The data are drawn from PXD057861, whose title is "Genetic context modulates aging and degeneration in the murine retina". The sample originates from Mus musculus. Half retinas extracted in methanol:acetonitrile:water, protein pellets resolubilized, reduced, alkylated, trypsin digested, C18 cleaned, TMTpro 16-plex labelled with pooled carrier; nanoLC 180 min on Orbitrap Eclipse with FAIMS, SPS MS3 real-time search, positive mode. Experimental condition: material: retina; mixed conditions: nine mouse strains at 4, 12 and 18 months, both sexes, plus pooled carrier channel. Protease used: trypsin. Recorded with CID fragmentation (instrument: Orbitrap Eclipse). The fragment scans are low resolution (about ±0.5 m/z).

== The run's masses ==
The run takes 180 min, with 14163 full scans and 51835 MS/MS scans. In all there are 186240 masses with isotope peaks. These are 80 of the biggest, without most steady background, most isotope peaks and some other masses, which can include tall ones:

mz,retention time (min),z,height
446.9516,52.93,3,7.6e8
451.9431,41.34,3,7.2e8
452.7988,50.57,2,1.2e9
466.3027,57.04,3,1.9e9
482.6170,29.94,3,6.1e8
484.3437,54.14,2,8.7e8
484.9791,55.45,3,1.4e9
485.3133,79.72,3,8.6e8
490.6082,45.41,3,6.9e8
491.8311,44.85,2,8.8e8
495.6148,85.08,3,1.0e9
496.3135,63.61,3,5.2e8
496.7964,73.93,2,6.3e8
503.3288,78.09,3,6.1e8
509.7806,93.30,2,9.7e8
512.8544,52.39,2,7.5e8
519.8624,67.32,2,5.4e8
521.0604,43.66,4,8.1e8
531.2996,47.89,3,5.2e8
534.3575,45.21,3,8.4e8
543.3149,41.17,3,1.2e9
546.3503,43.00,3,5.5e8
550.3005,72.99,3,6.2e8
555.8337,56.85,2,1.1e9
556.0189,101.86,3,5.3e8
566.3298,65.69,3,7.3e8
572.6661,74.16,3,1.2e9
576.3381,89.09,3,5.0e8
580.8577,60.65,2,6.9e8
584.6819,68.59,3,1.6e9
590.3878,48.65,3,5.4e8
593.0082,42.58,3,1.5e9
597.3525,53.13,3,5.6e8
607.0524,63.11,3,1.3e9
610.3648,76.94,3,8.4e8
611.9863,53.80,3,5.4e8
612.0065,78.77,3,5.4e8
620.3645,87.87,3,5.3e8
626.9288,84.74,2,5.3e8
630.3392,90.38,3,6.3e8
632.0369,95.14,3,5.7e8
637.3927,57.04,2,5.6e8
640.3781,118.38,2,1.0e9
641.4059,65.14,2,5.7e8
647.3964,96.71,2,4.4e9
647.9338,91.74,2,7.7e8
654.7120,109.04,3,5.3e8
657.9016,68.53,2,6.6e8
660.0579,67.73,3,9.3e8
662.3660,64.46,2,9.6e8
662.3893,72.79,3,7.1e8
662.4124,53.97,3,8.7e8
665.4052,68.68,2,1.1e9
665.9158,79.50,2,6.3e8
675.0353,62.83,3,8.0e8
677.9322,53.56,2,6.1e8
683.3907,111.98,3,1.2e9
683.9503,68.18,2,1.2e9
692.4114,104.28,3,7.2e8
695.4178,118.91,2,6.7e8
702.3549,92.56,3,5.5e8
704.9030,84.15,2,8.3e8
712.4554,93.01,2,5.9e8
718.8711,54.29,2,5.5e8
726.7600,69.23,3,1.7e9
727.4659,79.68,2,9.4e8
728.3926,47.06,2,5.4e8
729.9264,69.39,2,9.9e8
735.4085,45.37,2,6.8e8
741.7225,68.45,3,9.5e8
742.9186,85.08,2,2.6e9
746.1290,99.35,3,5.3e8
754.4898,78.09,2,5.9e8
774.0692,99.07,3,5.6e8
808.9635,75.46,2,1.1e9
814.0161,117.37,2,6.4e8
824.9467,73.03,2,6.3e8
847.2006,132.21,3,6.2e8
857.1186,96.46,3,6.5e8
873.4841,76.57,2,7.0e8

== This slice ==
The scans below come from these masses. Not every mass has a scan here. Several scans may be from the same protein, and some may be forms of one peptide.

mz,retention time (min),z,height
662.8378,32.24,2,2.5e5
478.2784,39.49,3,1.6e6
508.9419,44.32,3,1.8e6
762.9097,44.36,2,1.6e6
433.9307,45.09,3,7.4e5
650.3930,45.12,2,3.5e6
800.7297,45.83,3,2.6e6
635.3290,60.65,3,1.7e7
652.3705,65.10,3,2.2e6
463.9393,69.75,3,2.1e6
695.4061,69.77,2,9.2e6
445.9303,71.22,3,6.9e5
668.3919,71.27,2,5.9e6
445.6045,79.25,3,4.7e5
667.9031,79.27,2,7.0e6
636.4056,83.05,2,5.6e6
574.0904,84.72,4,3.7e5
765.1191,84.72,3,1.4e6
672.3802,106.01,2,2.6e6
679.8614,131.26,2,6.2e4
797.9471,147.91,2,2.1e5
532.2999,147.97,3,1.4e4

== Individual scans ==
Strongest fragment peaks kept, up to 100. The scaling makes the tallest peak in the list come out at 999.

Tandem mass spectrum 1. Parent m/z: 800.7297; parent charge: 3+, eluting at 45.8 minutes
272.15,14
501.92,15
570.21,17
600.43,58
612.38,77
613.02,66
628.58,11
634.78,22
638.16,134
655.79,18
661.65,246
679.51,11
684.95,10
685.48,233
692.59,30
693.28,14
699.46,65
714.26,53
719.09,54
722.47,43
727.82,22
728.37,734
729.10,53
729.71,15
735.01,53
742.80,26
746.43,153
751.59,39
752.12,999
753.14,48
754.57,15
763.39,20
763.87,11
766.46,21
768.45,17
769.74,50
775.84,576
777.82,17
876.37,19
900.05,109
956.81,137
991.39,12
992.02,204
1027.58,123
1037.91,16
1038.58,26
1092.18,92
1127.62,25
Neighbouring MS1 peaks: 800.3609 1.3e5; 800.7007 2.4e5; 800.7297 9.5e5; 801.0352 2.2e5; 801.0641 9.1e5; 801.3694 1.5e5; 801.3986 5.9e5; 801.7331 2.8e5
Labelled peaks: 634.78 [b8++], 735.01 [b10++], 900.05 [b14++], 600.43 [b14+++], 956.81 [b15++], 638.16 [b15+++], 992.02 [b16++], 661.65 [b16+++], 1027.58 [b17++], 1092.18 [b18++], 728.37 [b18+++], 1127.62 [b19++], 752.12 [b19+++], 775.84 [b20+++], 685.48 [b3-NH3 or b17+++], 746.43 [b19-H2O+++ or b19-NH3+++]
Interpretation: (tmtpro)-RLQNGEHEEAGTGDLAAEAAG
Chance of being right: 99%

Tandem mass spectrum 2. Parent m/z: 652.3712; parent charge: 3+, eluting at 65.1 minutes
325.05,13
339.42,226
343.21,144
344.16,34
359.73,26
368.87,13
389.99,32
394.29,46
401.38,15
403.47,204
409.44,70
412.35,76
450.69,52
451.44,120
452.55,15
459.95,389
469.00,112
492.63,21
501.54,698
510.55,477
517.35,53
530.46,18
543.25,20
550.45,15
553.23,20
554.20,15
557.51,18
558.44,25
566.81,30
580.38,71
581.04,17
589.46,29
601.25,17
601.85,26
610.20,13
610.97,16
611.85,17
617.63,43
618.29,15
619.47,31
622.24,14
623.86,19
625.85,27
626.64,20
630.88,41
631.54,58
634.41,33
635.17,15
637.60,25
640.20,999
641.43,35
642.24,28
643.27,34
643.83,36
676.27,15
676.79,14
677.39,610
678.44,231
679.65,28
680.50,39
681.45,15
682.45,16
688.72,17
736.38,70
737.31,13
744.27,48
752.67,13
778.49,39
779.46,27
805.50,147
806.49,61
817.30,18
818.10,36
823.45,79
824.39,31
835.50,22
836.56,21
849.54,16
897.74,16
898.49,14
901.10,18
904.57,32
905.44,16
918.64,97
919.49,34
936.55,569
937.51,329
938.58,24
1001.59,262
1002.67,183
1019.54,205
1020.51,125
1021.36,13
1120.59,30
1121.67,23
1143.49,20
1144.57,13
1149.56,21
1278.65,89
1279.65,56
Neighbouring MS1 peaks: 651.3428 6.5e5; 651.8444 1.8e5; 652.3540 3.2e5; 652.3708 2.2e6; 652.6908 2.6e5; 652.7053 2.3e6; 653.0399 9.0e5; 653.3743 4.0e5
Labelled peaks: 451.44 [y1], 580.38 [y2], 677.39 [y3], 339.42 [y3++], 778.49 [y4], 835.50 [y5], 1019.54 [y7], 510.55 [y7++], 566.81 [y8++], 736.38 [b5], 823.45 [b6], 936.55 [b7], 469.00 [b7++], 517.35 [b8++], 1120.59 [b9], 589.46 [b10++], 1278.65 [b11], 640.20 [b11++], 904.57 [y6-H2O], 1001.59 [y7-H2O], 805.50 [b6-H2O], 459.95 [b7-H2O++], 452.55 [y1 iso1], 678.44 [y3 iso1], 737.31 [b5 iso1], 806.49 [b6-H2O iso1], 824.39 [b6 iso1], 905.44 [y6-H2O iso1], 937.51 [b7 iso1], 1002.67 [y7-H2O iso1], 1020.51 [y7 iso1], 1121.67 [b9 iso1], 1279.65 [b11 iso1]
Interpretation: (tmtpro)-SSASVSLPSGTPEK(tmtpro)
Chance of being right: 99%

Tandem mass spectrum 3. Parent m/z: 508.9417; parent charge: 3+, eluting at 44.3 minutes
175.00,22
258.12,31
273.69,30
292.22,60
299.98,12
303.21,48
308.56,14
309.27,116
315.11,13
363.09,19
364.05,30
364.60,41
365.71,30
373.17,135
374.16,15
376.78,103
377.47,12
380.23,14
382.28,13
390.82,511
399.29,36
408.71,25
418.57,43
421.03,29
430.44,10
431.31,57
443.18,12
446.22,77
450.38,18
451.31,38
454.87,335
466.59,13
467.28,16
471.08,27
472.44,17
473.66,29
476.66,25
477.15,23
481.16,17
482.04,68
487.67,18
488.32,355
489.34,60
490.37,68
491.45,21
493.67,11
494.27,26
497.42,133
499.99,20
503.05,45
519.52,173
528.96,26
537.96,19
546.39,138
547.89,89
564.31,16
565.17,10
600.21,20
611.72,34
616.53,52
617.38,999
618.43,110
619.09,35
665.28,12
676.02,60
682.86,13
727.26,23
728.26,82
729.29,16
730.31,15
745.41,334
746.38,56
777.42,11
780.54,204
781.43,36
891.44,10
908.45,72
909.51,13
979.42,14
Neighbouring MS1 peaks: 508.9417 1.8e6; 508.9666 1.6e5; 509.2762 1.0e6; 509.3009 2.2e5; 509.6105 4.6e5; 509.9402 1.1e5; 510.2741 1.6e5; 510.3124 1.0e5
Labelled peaks: 303.21 [y2], 431.31 [y3], 488.32 [y4], 617.38 [y5], 309.27 [y5++], 745.41 [y6], 373.17 [y6++], 908.45 [y7], 490.37 [y8++], 546.39 [b2], 780.54 [b4], 390.82 [b4++], 519.52 [b6++], 547.89 [b7++], 676.02 [b9++], 454.87 [y7++ or b5++], 489.34 [y4 iso1], 618.43 [y5 iso1], 746.38 [y6 iso1], 781.43 [b4 iso1], 909.51 [y7 iso1]
Interpretation: (tmtpro)-LQAYQEGQQR
Chance of being right: 98%

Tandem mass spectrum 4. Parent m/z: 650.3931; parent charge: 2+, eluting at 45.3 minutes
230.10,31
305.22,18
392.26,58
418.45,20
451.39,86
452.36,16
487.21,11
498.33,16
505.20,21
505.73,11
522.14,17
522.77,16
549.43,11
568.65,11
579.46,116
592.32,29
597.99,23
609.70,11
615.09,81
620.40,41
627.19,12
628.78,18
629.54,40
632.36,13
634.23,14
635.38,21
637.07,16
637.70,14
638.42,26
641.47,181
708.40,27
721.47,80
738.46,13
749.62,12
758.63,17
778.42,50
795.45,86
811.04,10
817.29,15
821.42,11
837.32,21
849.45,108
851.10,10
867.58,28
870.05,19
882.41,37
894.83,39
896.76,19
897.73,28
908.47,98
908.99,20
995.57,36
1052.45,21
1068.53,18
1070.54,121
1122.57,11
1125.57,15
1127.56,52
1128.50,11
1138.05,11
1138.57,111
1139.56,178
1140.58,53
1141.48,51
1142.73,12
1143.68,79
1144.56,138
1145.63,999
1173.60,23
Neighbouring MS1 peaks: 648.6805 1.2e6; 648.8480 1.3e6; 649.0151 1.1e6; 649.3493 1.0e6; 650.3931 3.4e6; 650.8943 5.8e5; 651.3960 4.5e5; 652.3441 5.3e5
Labelled peaks: 451.39 [y1], 579.46 [y3], 708.40 [y4], 795.45 [y5], 908.47 [y6], 392.26 [b1], 592.32 [b3], 721.47 [b4], 849.45 [b6], 641.47 [precursor-H2O++], 452.36 [y1 iso1]
Interpretation: (tmtpro)-SLSEGAK(tmtpro)
Chance of being right: 99%

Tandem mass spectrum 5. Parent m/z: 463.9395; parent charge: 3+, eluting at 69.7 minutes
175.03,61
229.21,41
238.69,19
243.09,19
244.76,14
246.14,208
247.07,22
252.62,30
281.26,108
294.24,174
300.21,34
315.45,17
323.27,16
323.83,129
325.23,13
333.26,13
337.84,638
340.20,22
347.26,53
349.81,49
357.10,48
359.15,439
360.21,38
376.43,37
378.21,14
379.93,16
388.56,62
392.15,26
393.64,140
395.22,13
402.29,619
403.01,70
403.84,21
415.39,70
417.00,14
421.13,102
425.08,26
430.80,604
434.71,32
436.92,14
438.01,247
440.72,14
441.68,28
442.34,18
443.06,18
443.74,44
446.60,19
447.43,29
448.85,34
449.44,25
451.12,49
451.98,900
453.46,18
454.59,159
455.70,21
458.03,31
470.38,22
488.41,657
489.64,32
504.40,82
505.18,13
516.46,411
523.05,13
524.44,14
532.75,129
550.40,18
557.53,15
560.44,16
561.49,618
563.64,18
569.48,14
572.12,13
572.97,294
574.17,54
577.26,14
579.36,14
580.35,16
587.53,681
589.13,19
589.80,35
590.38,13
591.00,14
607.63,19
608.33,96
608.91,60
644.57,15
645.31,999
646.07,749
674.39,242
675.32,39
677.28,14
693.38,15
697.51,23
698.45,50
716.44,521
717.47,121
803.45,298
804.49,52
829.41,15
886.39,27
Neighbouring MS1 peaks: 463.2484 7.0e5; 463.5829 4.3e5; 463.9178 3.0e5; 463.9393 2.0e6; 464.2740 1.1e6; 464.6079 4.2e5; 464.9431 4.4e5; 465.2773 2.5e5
Labelled peaks: 175.03 [y1], 246.14 [y2], 359.15 [y3], 488.41 [y4], 587.53 [y5], 294.24 [y5++], 716.44 [y6], 415.39 [y7++], 886.39 [y8], 443.74 [y8++], 376.43 [b1], 504.40 [b2], 561.49 [b3], 281.26 [b3++], 674.39 [b4], 803.45 [b5], 402.29 [b5++], 451.98 [b6++], 516.46 [b7++], 572.97 [b8++], 608.33 [b9++], 470.38 [y4-H2O], 393.64 [b5-H2O++ or b5-NH3++], 360.21 [y3 iso1], 675.32 [b4 iso1], 717.47 [y6 iso1], 804.49 [b5 iso1]
Interpretation: (tmtpro)-AQGLEVELAR
Chance of being right: 99%

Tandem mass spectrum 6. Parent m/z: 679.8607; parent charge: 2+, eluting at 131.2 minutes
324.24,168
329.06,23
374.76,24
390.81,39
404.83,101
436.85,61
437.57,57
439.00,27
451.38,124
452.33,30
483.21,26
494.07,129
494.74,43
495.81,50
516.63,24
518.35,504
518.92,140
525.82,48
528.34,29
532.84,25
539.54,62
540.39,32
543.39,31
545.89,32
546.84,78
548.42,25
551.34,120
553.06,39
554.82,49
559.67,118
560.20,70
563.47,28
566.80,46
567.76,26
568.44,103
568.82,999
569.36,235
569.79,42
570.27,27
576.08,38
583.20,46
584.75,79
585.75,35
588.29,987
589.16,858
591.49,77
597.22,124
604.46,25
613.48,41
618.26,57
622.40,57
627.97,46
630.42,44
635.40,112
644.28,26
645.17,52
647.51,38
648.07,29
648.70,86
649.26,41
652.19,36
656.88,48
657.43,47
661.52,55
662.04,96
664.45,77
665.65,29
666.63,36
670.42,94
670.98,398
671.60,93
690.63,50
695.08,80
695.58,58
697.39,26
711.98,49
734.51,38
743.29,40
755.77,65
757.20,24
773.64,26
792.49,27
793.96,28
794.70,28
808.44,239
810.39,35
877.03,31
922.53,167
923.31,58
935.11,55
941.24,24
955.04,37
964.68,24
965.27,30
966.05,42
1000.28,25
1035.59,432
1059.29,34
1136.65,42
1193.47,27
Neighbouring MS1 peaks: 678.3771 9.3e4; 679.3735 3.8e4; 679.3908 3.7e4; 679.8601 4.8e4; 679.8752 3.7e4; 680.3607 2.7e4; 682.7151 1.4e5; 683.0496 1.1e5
Labelled peaks: 324.24 [y3], 551.34 [y5], 664.45 [y6], 792.49 [y7], 808.44 [b4], 922.53 [b5], 1035.59 [b6], 1136.65 [b7], 670.98 [precursor-H2O++]
Interpretation: (tmtpro)-MMQINLTGF
Chance of being right: 99%

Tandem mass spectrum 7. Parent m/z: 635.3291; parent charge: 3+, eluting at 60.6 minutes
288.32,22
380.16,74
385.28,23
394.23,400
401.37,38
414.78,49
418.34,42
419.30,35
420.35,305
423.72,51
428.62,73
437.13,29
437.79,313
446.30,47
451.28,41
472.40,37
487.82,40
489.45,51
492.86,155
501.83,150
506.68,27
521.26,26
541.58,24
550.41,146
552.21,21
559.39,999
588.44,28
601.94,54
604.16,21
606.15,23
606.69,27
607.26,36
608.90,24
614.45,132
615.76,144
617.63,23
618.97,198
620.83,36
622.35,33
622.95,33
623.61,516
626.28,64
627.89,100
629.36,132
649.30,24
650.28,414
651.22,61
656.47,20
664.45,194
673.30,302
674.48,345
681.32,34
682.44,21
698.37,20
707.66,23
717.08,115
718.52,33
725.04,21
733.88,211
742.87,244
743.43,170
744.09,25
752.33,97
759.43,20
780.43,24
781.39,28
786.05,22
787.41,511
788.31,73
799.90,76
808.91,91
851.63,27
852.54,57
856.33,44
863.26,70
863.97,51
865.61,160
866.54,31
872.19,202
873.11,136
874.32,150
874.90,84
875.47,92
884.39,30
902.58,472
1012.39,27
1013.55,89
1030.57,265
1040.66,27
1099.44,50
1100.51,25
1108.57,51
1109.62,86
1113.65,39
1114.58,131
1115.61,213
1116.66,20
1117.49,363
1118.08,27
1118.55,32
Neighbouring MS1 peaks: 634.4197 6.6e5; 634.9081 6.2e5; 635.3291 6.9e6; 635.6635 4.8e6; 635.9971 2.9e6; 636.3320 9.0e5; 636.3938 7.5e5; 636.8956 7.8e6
Labelled peaks: 288.32 [y2], 401.37 [y3], 472.40 [y4], 674.48 [y6], 902.58 [y8], 1030.57 [y9], 627.89 [y11++], 742.87 [y13++], 420.35 [b1], 521.26 [b2], 650.28 [b3], 874.32 [b5], 437.79 [b5++], 501.83 [b6++], 615.76 [b8++], 673.30 [b9++], 717.08 [b10++], 752.33 [b11++], 808.91 [b12++], 865.61 [b13++], 1013.55 [y9-NH3], 618.97 [y11-H2O++], 733.88 [y13-H2O++], 664.45 [b9-H2O++], 622.35 [a3], 394.23 [y7++ or b4++], 550.41 [b7-H2O++ or y10-H2O++], 559.39 [y5 or y10++], 787.41 [b4 or y7], 1117.49 [b7 or y10], 629.36 [precursor-H2O+++], 651.22 [b3 iso1]
Interpretation: (tmtpro)-DTEHSQDLDSALLR
Chance of being right: 99%

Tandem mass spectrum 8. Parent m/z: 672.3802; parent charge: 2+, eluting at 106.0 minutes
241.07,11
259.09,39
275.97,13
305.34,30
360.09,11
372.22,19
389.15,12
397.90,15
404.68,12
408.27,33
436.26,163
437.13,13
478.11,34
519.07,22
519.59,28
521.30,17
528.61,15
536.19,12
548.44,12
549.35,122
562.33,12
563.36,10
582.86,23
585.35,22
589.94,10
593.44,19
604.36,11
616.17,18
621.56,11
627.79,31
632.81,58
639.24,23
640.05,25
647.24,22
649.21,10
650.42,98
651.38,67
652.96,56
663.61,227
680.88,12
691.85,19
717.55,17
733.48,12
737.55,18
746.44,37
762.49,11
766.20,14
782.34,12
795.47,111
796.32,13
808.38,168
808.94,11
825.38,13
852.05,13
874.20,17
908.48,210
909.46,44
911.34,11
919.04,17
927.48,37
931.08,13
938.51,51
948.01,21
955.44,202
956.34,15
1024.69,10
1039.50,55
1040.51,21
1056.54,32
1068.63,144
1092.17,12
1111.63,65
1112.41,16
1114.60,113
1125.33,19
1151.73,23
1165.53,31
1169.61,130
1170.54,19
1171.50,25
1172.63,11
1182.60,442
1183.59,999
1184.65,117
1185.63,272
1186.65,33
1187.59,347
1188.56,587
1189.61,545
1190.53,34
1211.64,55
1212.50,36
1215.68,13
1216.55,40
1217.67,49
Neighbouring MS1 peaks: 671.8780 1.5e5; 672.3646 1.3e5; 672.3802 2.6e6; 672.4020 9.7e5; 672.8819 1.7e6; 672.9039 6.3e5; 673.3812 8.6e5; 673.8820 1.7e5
Labelled peaks: 795.47 [y6], 908.48 [y7], 436.26 [b1], 549.35 [b2], 808.38 [b4], 955.44 [b5], 1068.63 [b6], 1169.61 [b7], 259.09 [y2-NH3], 647.24 [y5-NH3], 938.51 [b5-NH3], 1151.73 [b7-H2O], 408.27 [a1], 927.48 [a5], 663.61 [precursor-H2O++], 437.13 [b1 iso1], 796.32 [y6 iso1], 909.46 [y7 iso1], 956.34 [b5 iso1], 1170.54 [b7 iso1]
Interpretation: (tmtpro)-MIMQFITR
Chance of being right: 99%

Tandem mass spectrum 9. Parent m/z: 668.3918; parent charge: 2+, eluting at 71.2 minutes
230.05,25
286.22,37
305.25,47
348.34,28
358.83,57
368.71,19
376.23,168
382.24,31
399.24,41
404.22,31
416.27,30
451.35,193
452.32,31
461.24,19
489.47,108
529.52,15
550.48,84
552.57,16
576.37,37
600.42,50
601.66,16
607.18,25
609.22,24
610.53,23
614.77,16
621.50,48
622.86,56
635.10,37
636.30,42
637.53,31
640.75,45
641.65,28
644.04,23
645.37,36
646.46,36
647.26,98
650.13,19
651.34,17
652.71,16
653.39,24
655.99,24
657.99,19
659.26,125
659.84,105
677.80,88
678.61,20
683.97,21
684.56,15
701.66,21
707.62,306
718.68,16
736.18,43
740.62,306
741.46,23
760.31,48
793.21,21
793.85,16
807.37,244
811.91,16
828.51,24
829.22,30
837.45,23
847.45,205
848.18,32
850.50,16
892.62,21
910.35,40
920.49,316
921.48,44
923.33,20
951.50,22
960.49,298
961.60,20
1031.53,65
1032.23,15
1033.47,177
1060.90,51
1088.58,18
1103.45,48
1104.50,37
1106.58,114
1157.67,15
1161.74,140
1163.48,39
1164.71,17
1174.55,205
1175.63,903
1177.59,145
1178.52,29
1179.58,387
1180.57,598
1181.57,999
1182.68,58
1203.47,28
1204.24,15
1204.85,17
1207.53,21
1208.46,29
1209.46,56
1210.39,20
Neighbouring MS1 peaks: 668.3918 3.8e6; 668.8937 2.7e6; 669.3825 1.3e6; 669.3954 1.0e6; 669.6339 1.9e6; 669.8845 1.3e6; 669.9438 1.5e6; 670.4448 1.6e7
Labelled peaks: 416.27 [y3], 600.42 [y5], 760.31 [y6], 847.45 [y7], 960.49 [y8], 376.23 [b1], 489.47 [b2], 576.37 [b3], 807.37 [b5], 920.49 [b6], 1033.47 [b7], 1161.74 [b8], 286.22 [y2-NH3], 399.24 [y3-NH3], 659.26 [precursor-H2O++], 921.48 [b6 iso1], 961.60 [y8 iso1]
Interpretation: (tmtpro)-ALSC(cam)AILQR
Chance of being right: 99%

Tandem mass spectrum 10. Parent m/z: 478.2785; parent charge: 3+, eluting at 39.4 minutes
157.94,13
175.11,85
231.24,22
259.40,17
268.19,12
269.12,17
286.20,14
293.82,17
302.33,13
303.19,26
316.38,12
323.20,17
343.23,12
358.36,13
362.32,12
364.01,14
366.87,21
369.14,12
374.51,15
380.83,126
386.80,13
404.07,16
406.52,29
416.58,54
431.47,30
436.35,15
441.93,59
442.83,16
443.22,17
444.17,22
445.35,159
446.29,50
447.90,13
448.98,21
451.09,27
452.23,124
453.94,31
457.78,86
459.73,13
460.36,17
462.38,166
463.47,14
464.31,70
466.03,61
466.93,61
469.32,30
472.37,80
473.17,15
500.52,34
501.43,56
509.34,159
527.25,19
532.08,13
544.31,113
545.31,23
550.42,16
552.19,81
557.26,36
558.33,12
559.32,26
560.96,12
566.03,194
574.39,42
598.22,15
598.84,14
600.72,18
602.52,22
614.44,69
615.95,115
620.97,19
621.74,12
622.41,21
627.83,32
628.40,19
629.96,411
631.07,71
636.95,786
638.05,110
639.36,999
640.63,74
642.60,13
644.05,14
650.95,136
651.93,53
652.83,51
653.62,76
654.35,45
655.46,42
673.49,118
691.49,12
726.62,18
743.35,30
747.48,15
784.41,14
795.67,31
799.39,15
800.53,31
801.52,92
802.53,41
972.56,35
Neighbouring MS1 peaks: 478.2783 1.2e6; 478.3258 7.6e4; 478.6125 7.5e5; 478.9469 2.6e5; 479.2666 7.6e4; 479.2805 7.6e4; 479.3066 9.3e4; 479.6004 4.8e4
Labelled peaks: 175.11 [y1], 303.19 [y2], 544.31 [y4], 673.49 [y5], 972.56 [y8], 380.83 [b4++], 445.35 [b5++], 509.34 [b6++], 566.03 [b7++], 629.96 [b8++], 614.44 [b3-NH3], 545.31 [y4 iso1]
Interpretation: (tmtpro)-RGLEEQLQR
Chance of being right: 99%

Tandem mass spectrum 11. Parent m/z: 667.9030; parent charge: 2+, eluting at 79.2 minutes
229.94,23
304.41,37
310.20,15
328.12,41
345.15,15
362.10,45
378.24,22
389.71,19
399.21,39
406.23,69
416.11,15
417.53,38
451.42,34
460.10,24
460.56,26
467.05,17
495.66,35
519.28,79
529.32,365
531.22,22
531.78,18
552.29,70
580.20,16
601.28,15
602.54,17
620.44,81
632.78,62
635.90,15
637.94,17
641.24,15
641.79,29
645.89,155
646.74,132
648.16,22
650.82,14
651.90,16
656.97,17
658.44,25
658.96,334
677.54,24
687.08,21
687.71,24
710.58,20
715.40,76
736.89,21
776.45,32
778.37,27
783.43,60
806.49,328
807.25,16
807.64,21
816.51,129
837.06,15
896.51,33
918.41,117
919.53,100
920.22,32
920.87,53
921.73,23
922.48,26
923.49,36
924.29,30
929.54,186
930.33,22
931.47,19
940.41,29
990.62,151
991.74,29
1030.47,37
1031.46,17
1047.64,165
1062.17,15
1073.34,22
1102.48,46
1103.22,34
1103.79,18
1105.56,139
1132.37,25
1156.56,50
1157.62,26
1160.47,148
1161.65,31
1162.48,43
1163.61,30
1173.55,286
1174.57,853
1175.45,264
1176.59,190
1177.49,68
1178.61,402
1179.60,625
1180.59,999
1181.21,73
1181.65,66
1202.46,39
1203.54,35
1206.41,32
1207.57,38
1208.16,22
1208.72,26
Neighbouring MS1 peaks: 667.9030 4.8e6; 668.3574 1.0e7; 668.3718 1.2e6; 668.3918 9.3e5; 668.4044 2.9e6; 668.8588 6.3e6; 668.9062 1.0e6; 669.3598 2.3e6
Labelled peaks: 529.32 [y5], 658.44 [y6], 715.40 [y7], 816.51 [y8], 929.54 [y9], 406.23 [b1], 519.28 [b2], 620.44 [b3], 677.54 [b4], 806.49 [b5], 990.62 [b7], 1047.64 [b8], 399.21 [y4-NH3], 378.24 [a1], 658.96 [precursor-H2O++], 991.74 [b7 iso1]
Interpretation: (tmtpro)-TLTGELAGLR
Chance of being right: 99%

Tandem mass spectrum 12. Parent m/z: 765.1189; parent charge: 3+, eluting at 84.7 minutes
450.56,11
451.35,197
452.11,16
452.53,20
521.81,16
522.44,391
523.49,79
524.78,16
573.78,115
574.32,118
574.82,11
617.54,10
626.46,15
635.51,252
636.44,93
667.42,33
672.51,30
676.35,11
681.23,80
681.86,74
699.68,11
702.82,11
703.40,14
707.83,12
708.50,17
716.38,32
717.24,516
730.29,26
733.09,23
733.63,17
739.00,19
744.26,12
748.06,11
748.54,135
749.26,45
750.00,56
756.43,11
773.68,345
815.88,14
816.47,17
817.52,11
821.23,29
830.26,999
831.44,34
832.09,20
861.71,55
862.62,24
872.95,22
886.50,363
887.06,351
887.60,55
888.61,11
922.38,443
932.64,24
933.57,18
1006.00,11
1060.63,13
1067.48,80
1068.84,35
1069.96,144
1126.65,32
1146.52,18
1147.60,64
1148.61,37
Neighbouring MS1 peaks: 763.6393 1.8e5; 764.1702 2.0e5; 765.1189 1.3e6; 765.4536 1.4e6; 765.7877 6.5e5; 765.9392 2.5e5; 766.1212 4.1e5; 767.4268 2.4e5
Labelled peaks: 451.35 [y1], 522.44 [y2], 635.51 [y3], 748.54 [y4], 861.71 [y5], 932.64 [y6], 667.42 [y10++], 573.78 [b7++], 681.23 [b9++], 717.24 [b10++], 773.68 [b11++], 830.26 [b12++], 886.50 [b13++], 922.38 [b14++], 672.51 [b9-H2O++], 523.49 [y2 iso1], 636.44 [y3 iso1], 862.62 [y5 iso1], 933.57 [y6 iso1]
Interpretation: (tmtpro)-REQLEADSQALLLAK(tmtpro)
Chance of being right: 99%

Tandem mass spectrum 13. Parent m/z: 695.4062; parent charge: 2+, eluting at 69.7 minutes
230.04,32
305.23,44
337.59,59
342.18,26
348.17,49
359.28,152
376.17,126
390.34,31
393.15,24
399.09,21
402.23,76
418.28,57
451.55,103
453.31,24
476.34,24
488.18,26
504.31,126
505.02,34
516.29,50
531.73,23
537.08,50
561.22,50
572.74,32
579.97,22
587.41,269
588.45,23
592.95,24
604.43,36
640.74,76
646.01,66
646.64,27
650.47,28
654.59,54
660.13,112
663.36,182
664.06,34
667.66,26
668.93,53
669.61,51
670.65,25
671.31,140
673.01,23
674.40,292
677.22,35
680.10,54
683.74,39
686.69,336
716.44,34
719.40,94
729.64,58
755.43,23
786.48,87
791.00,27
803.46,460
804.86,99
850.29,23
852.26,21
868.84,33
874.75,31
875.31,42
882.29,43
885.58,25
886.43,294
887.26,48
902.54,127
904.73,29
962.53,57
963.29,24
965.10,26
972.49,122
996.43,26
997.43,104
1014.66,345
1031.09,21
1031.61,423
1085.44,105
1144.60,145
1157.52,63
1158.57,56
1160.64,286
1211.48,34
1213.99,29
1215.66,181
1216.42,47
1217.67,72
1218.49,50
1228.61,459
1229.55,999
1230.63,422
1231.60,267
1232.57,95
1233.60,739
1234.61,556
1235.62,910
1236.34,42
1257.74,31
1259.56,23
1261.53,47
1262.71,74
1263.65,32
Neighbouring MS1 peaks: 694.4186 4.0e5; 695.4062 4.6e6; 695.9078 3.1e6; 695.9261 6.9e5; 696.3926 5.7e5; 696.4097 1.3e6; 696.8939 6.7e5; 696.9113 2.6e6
The same neutral mass as scan 5, at another charge and at about the same time. The peaks in common include that scan's b1, b2, b4, b5, y3, y5, y6 and y8.
Labelled peaks: 359.28 [y3], 587.41 [y5], 716.44 [y6], 886.43 [y8], 1014.66 [y9], 376.17 [b1], 504.31 [b2], 674.40 [b4], 803.46 [b5], 902.54 [b6], 1031.61 [b7], 1144.60 [b8], 1215.66 [b9], 342.18 [y3-NH3], 997.43 [y9-NH3], 786.48 [b5-NH3], 885.58 [b6-NH3], 348.17 [a1], 476.34 [a2], 686.69 [precursor-H2O++], 588.45 [y5 iso1], 887.26 [y8 iso1]
Interpretation: (tmtpro)-AQGLEVELAR
Chance of being right: 99%

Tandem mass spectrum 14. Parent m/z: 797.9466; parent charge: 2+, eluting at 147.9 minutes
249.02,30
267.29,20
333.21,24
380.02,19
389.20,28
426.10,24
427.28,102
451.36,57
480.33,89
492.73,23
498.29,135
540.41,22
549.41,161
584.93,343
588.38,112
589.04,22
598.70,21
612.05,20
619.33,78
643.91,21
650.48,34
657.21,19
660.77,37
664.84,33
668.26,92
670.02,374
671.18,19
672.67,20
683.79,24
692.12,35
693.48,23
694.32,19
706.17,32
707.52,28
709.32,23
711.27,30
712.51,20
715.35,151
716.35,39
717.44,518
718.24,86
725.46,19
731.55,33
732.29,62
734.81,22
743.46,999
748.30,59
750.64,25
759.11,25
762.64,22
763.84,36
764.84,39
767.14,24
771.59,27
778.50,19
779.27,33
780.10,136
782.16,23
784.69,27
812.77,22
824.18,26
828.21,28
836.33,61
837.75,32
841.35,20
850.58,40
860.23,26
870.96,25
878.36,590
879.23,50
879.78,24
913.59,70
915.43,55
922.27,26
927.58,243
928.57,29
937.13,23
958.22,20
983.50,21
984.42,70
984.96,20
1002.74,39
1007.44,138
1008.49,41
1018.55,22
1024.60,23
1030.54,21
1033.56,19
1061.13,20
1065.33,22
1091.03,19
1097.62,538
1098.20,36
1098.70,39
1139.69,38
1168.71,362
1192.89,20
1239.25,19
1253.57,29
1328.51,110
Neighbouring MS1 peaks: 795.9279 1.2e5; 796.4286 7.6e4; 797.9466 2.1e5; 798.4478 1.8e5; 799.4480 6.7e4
Labelled peaks: 427.28 [y3], 498.29 [y4], 668.26 [y6], 878.36 [y8], 1007.44 [y9], 588.38 [b3], 717.44 [b4], 927.58 [b6], 1097.62 [b8], 1168.71 [b9], 879.23 [y8 iso1], 928.57 [b6 iso1], 1008.49 [y9 iso1]
Interpretation: (tmtpro)-GLLEPLGLAC(cam)TF
Chance of being right: 99%

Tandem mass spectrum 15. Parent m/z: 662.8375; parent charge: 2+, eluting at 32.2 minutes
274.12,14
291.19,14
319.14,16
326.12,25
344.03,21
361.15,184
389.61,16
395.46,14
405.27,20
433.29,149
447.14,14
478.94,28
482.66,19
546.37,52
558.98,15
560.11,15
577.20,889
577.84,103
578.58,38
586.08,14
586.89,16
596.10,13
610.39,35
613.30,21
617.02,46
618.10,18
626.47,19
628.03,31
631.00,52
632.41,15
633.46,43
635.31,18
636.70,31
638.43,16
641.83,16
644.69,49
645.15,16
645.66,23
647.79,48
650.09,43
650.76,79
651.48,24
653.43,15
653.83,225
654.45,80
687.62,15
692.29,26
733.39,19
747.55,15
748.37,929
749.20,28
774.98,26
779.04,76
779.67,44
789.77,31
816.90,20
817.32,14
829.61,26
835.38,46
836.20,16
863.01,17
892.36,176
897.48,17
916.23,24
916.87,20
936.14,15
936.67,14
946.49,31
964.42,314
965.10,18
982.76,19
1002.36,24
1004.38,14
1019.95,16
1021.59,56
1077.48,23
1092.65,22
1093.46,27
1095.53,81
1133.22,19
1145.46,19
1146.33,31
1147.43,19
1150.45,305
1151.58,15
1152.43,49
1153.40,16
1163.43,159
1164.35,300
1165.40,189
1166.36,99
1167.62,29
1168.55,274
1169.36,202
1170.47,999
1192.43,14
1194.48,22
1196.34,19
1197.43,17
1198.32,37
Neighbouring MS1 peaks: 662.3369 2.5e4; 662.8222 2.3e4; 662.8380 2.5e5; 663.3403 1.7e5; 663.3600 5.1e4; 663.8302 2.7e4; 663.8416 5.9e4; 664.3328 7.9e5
Labelled peaks: 361.15 [y3], 577.20 [y5], 692.29 [y6], 892.36 [y8], 433.29 [b1], 546.37 [b2], 633.46 [b3], 748.37 [b4], 835.38 [b5], 964.42 [b6], 1021.59 [b7], 1150.45 [b8], 344.03 [y3-NH3], 946.49 [b6-H2O], 653.83 [precursor-H2O++], 749.20 [b4 iso1], 836.20 [b5 iso1], 1151.58 [b8 iso1]
Interpretation: (tmtpro)-QLSDSEGER
Chance of being right: 99%

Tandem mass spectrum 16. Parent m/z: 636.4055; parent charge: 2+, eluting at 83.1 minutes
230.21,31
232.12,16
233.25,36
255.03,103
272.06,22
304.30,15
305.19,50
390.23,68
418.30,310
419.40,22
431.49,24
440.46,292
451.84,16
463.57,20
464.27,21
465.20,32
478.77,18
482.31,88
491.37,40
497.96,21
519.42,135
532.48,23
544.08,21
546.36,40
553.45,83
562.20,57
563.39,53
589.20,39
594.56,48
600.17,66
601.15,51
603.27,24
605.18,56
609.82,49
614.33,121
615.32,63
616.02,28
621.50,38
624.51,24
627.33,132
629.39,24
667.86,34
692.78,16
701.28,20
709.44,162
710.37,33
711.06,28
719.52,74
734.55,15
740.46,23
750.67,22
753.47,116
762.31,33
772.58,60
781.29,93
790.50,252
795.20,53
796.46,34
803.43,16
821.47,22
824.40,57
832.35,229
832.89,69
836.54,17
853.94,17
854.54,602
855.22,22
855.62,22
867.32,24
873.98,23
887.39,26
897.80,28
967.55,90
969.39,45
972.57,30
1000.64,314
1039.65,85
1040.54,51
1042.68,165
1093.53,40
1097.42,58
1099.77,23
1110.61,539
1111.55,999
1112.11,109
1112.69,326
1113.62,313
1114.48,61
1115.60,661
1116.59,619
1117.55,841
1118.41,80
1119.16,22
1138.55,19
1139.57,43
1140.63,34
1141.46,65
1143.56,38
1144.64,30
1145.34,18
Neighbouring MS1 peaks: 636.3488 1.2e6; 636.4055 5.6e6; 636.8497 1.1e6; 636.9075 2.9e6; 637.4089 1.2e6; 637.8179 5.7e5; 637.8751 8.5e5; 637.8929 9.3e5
Labelled peaks: 482.31 [y4], 553.45 [y5], 753.47 [y7], 854.54 [y8], 418.30 [b1], 519.42 [b2], 719.52 [b4], 790.50 [b5], 1000.64 [b7], 464.27 [y4-H2O], 836.54 [y8-H2O], 614.33 [b3-H2O], 772.58 [b5-H2O], 390.23 [a1], 491.37 [a2], 627.33 [precursor-H2O++], 419.40 [b1 iso1], 615.32 [b3-H2O iso1]
Interpretation: (tmtpro)-LTISAPLPR
Chance of being right: 99%

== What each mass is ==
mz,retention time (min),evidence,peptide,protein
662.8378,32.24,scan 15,(tmtpro)-QLSDSEGER,Crocc
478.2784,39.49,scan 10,(tmtpro)-RGLEEQLQR,Crocc
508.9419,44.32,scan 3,(tmtpro)-LQAYQEGQQR,Crocc
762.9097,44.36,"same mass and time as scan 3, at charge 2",(tmtpro)-LQAYQEGQQR,Crocc
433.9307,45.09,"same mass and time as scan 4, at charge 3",(tmtpro)-SLSEGAK(tmtpro),Crocc
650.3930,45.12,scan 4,(tmtpro)-SLSEGAK(tmtpro),Crocc
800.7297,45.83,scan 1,(tmtpro)-RLQNGEHEEAGTGDLAAEAAG,Guca1a
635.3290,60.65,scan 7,(tmtpro)-DTEHSQDLDSALLR,Crocc
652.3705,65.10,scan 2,(tmtpro)-SSASVSLPSGTPEK(tmtpro),a variant or close relative of Crocc
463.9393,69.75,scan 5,(tmtpro)-AQGLEVELAR,Crocc
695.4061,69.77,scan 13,(tmtpro)-AQGLEVELAR,Crocc
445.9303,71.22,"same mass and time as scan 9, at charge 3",(tmtpro)-ALSC(cam)AILQR,Crocc
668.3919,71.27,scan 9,(tmtpro)-ALSC(cam)AILQR,Crocc
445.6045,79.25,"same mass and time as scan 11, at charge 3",(tmtpro)-TLTGELAGLR,Crocc
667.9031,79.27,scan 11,(tmtpro)-TLTGELAGLR,Crocc
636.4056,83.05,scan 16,(tmtpro)-LTISAPLPR,Dnm3
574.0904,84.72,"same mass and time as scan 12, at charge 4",(tmtpro)-REQLEADSQALLLAK(tmtpro),Crocc
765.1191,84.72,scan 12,(tmtpro)-REQLEADSQALLLAK(tmtpro),Crocc
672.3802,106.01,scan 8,(tmtpro)-MIMQFITR,Dnm3
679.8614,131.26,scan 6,(tmtpro)-MMQINLTGF,Srrm1
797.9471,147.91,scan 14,(tmtpro)-GLLEPLGLAC(cam)TF,Padi2
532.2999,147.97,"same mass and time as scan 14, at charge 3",(tmtpro)-GLLEPLGLAC(cam)TF,Padi2

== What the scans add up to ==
- Scans 2, 3, 4, 5, 7, 9, 10, 11, 12, 13 and 15: 10 peptides of Rootletin (Crocc, Q8CJ40) or of its close relatives.
- Scans 8 and 16: 2 peptides of Dynamin-3 (Dnm3, Q8BZ98). These scans cover residues 159-166 and 774-782 of its 863 residues.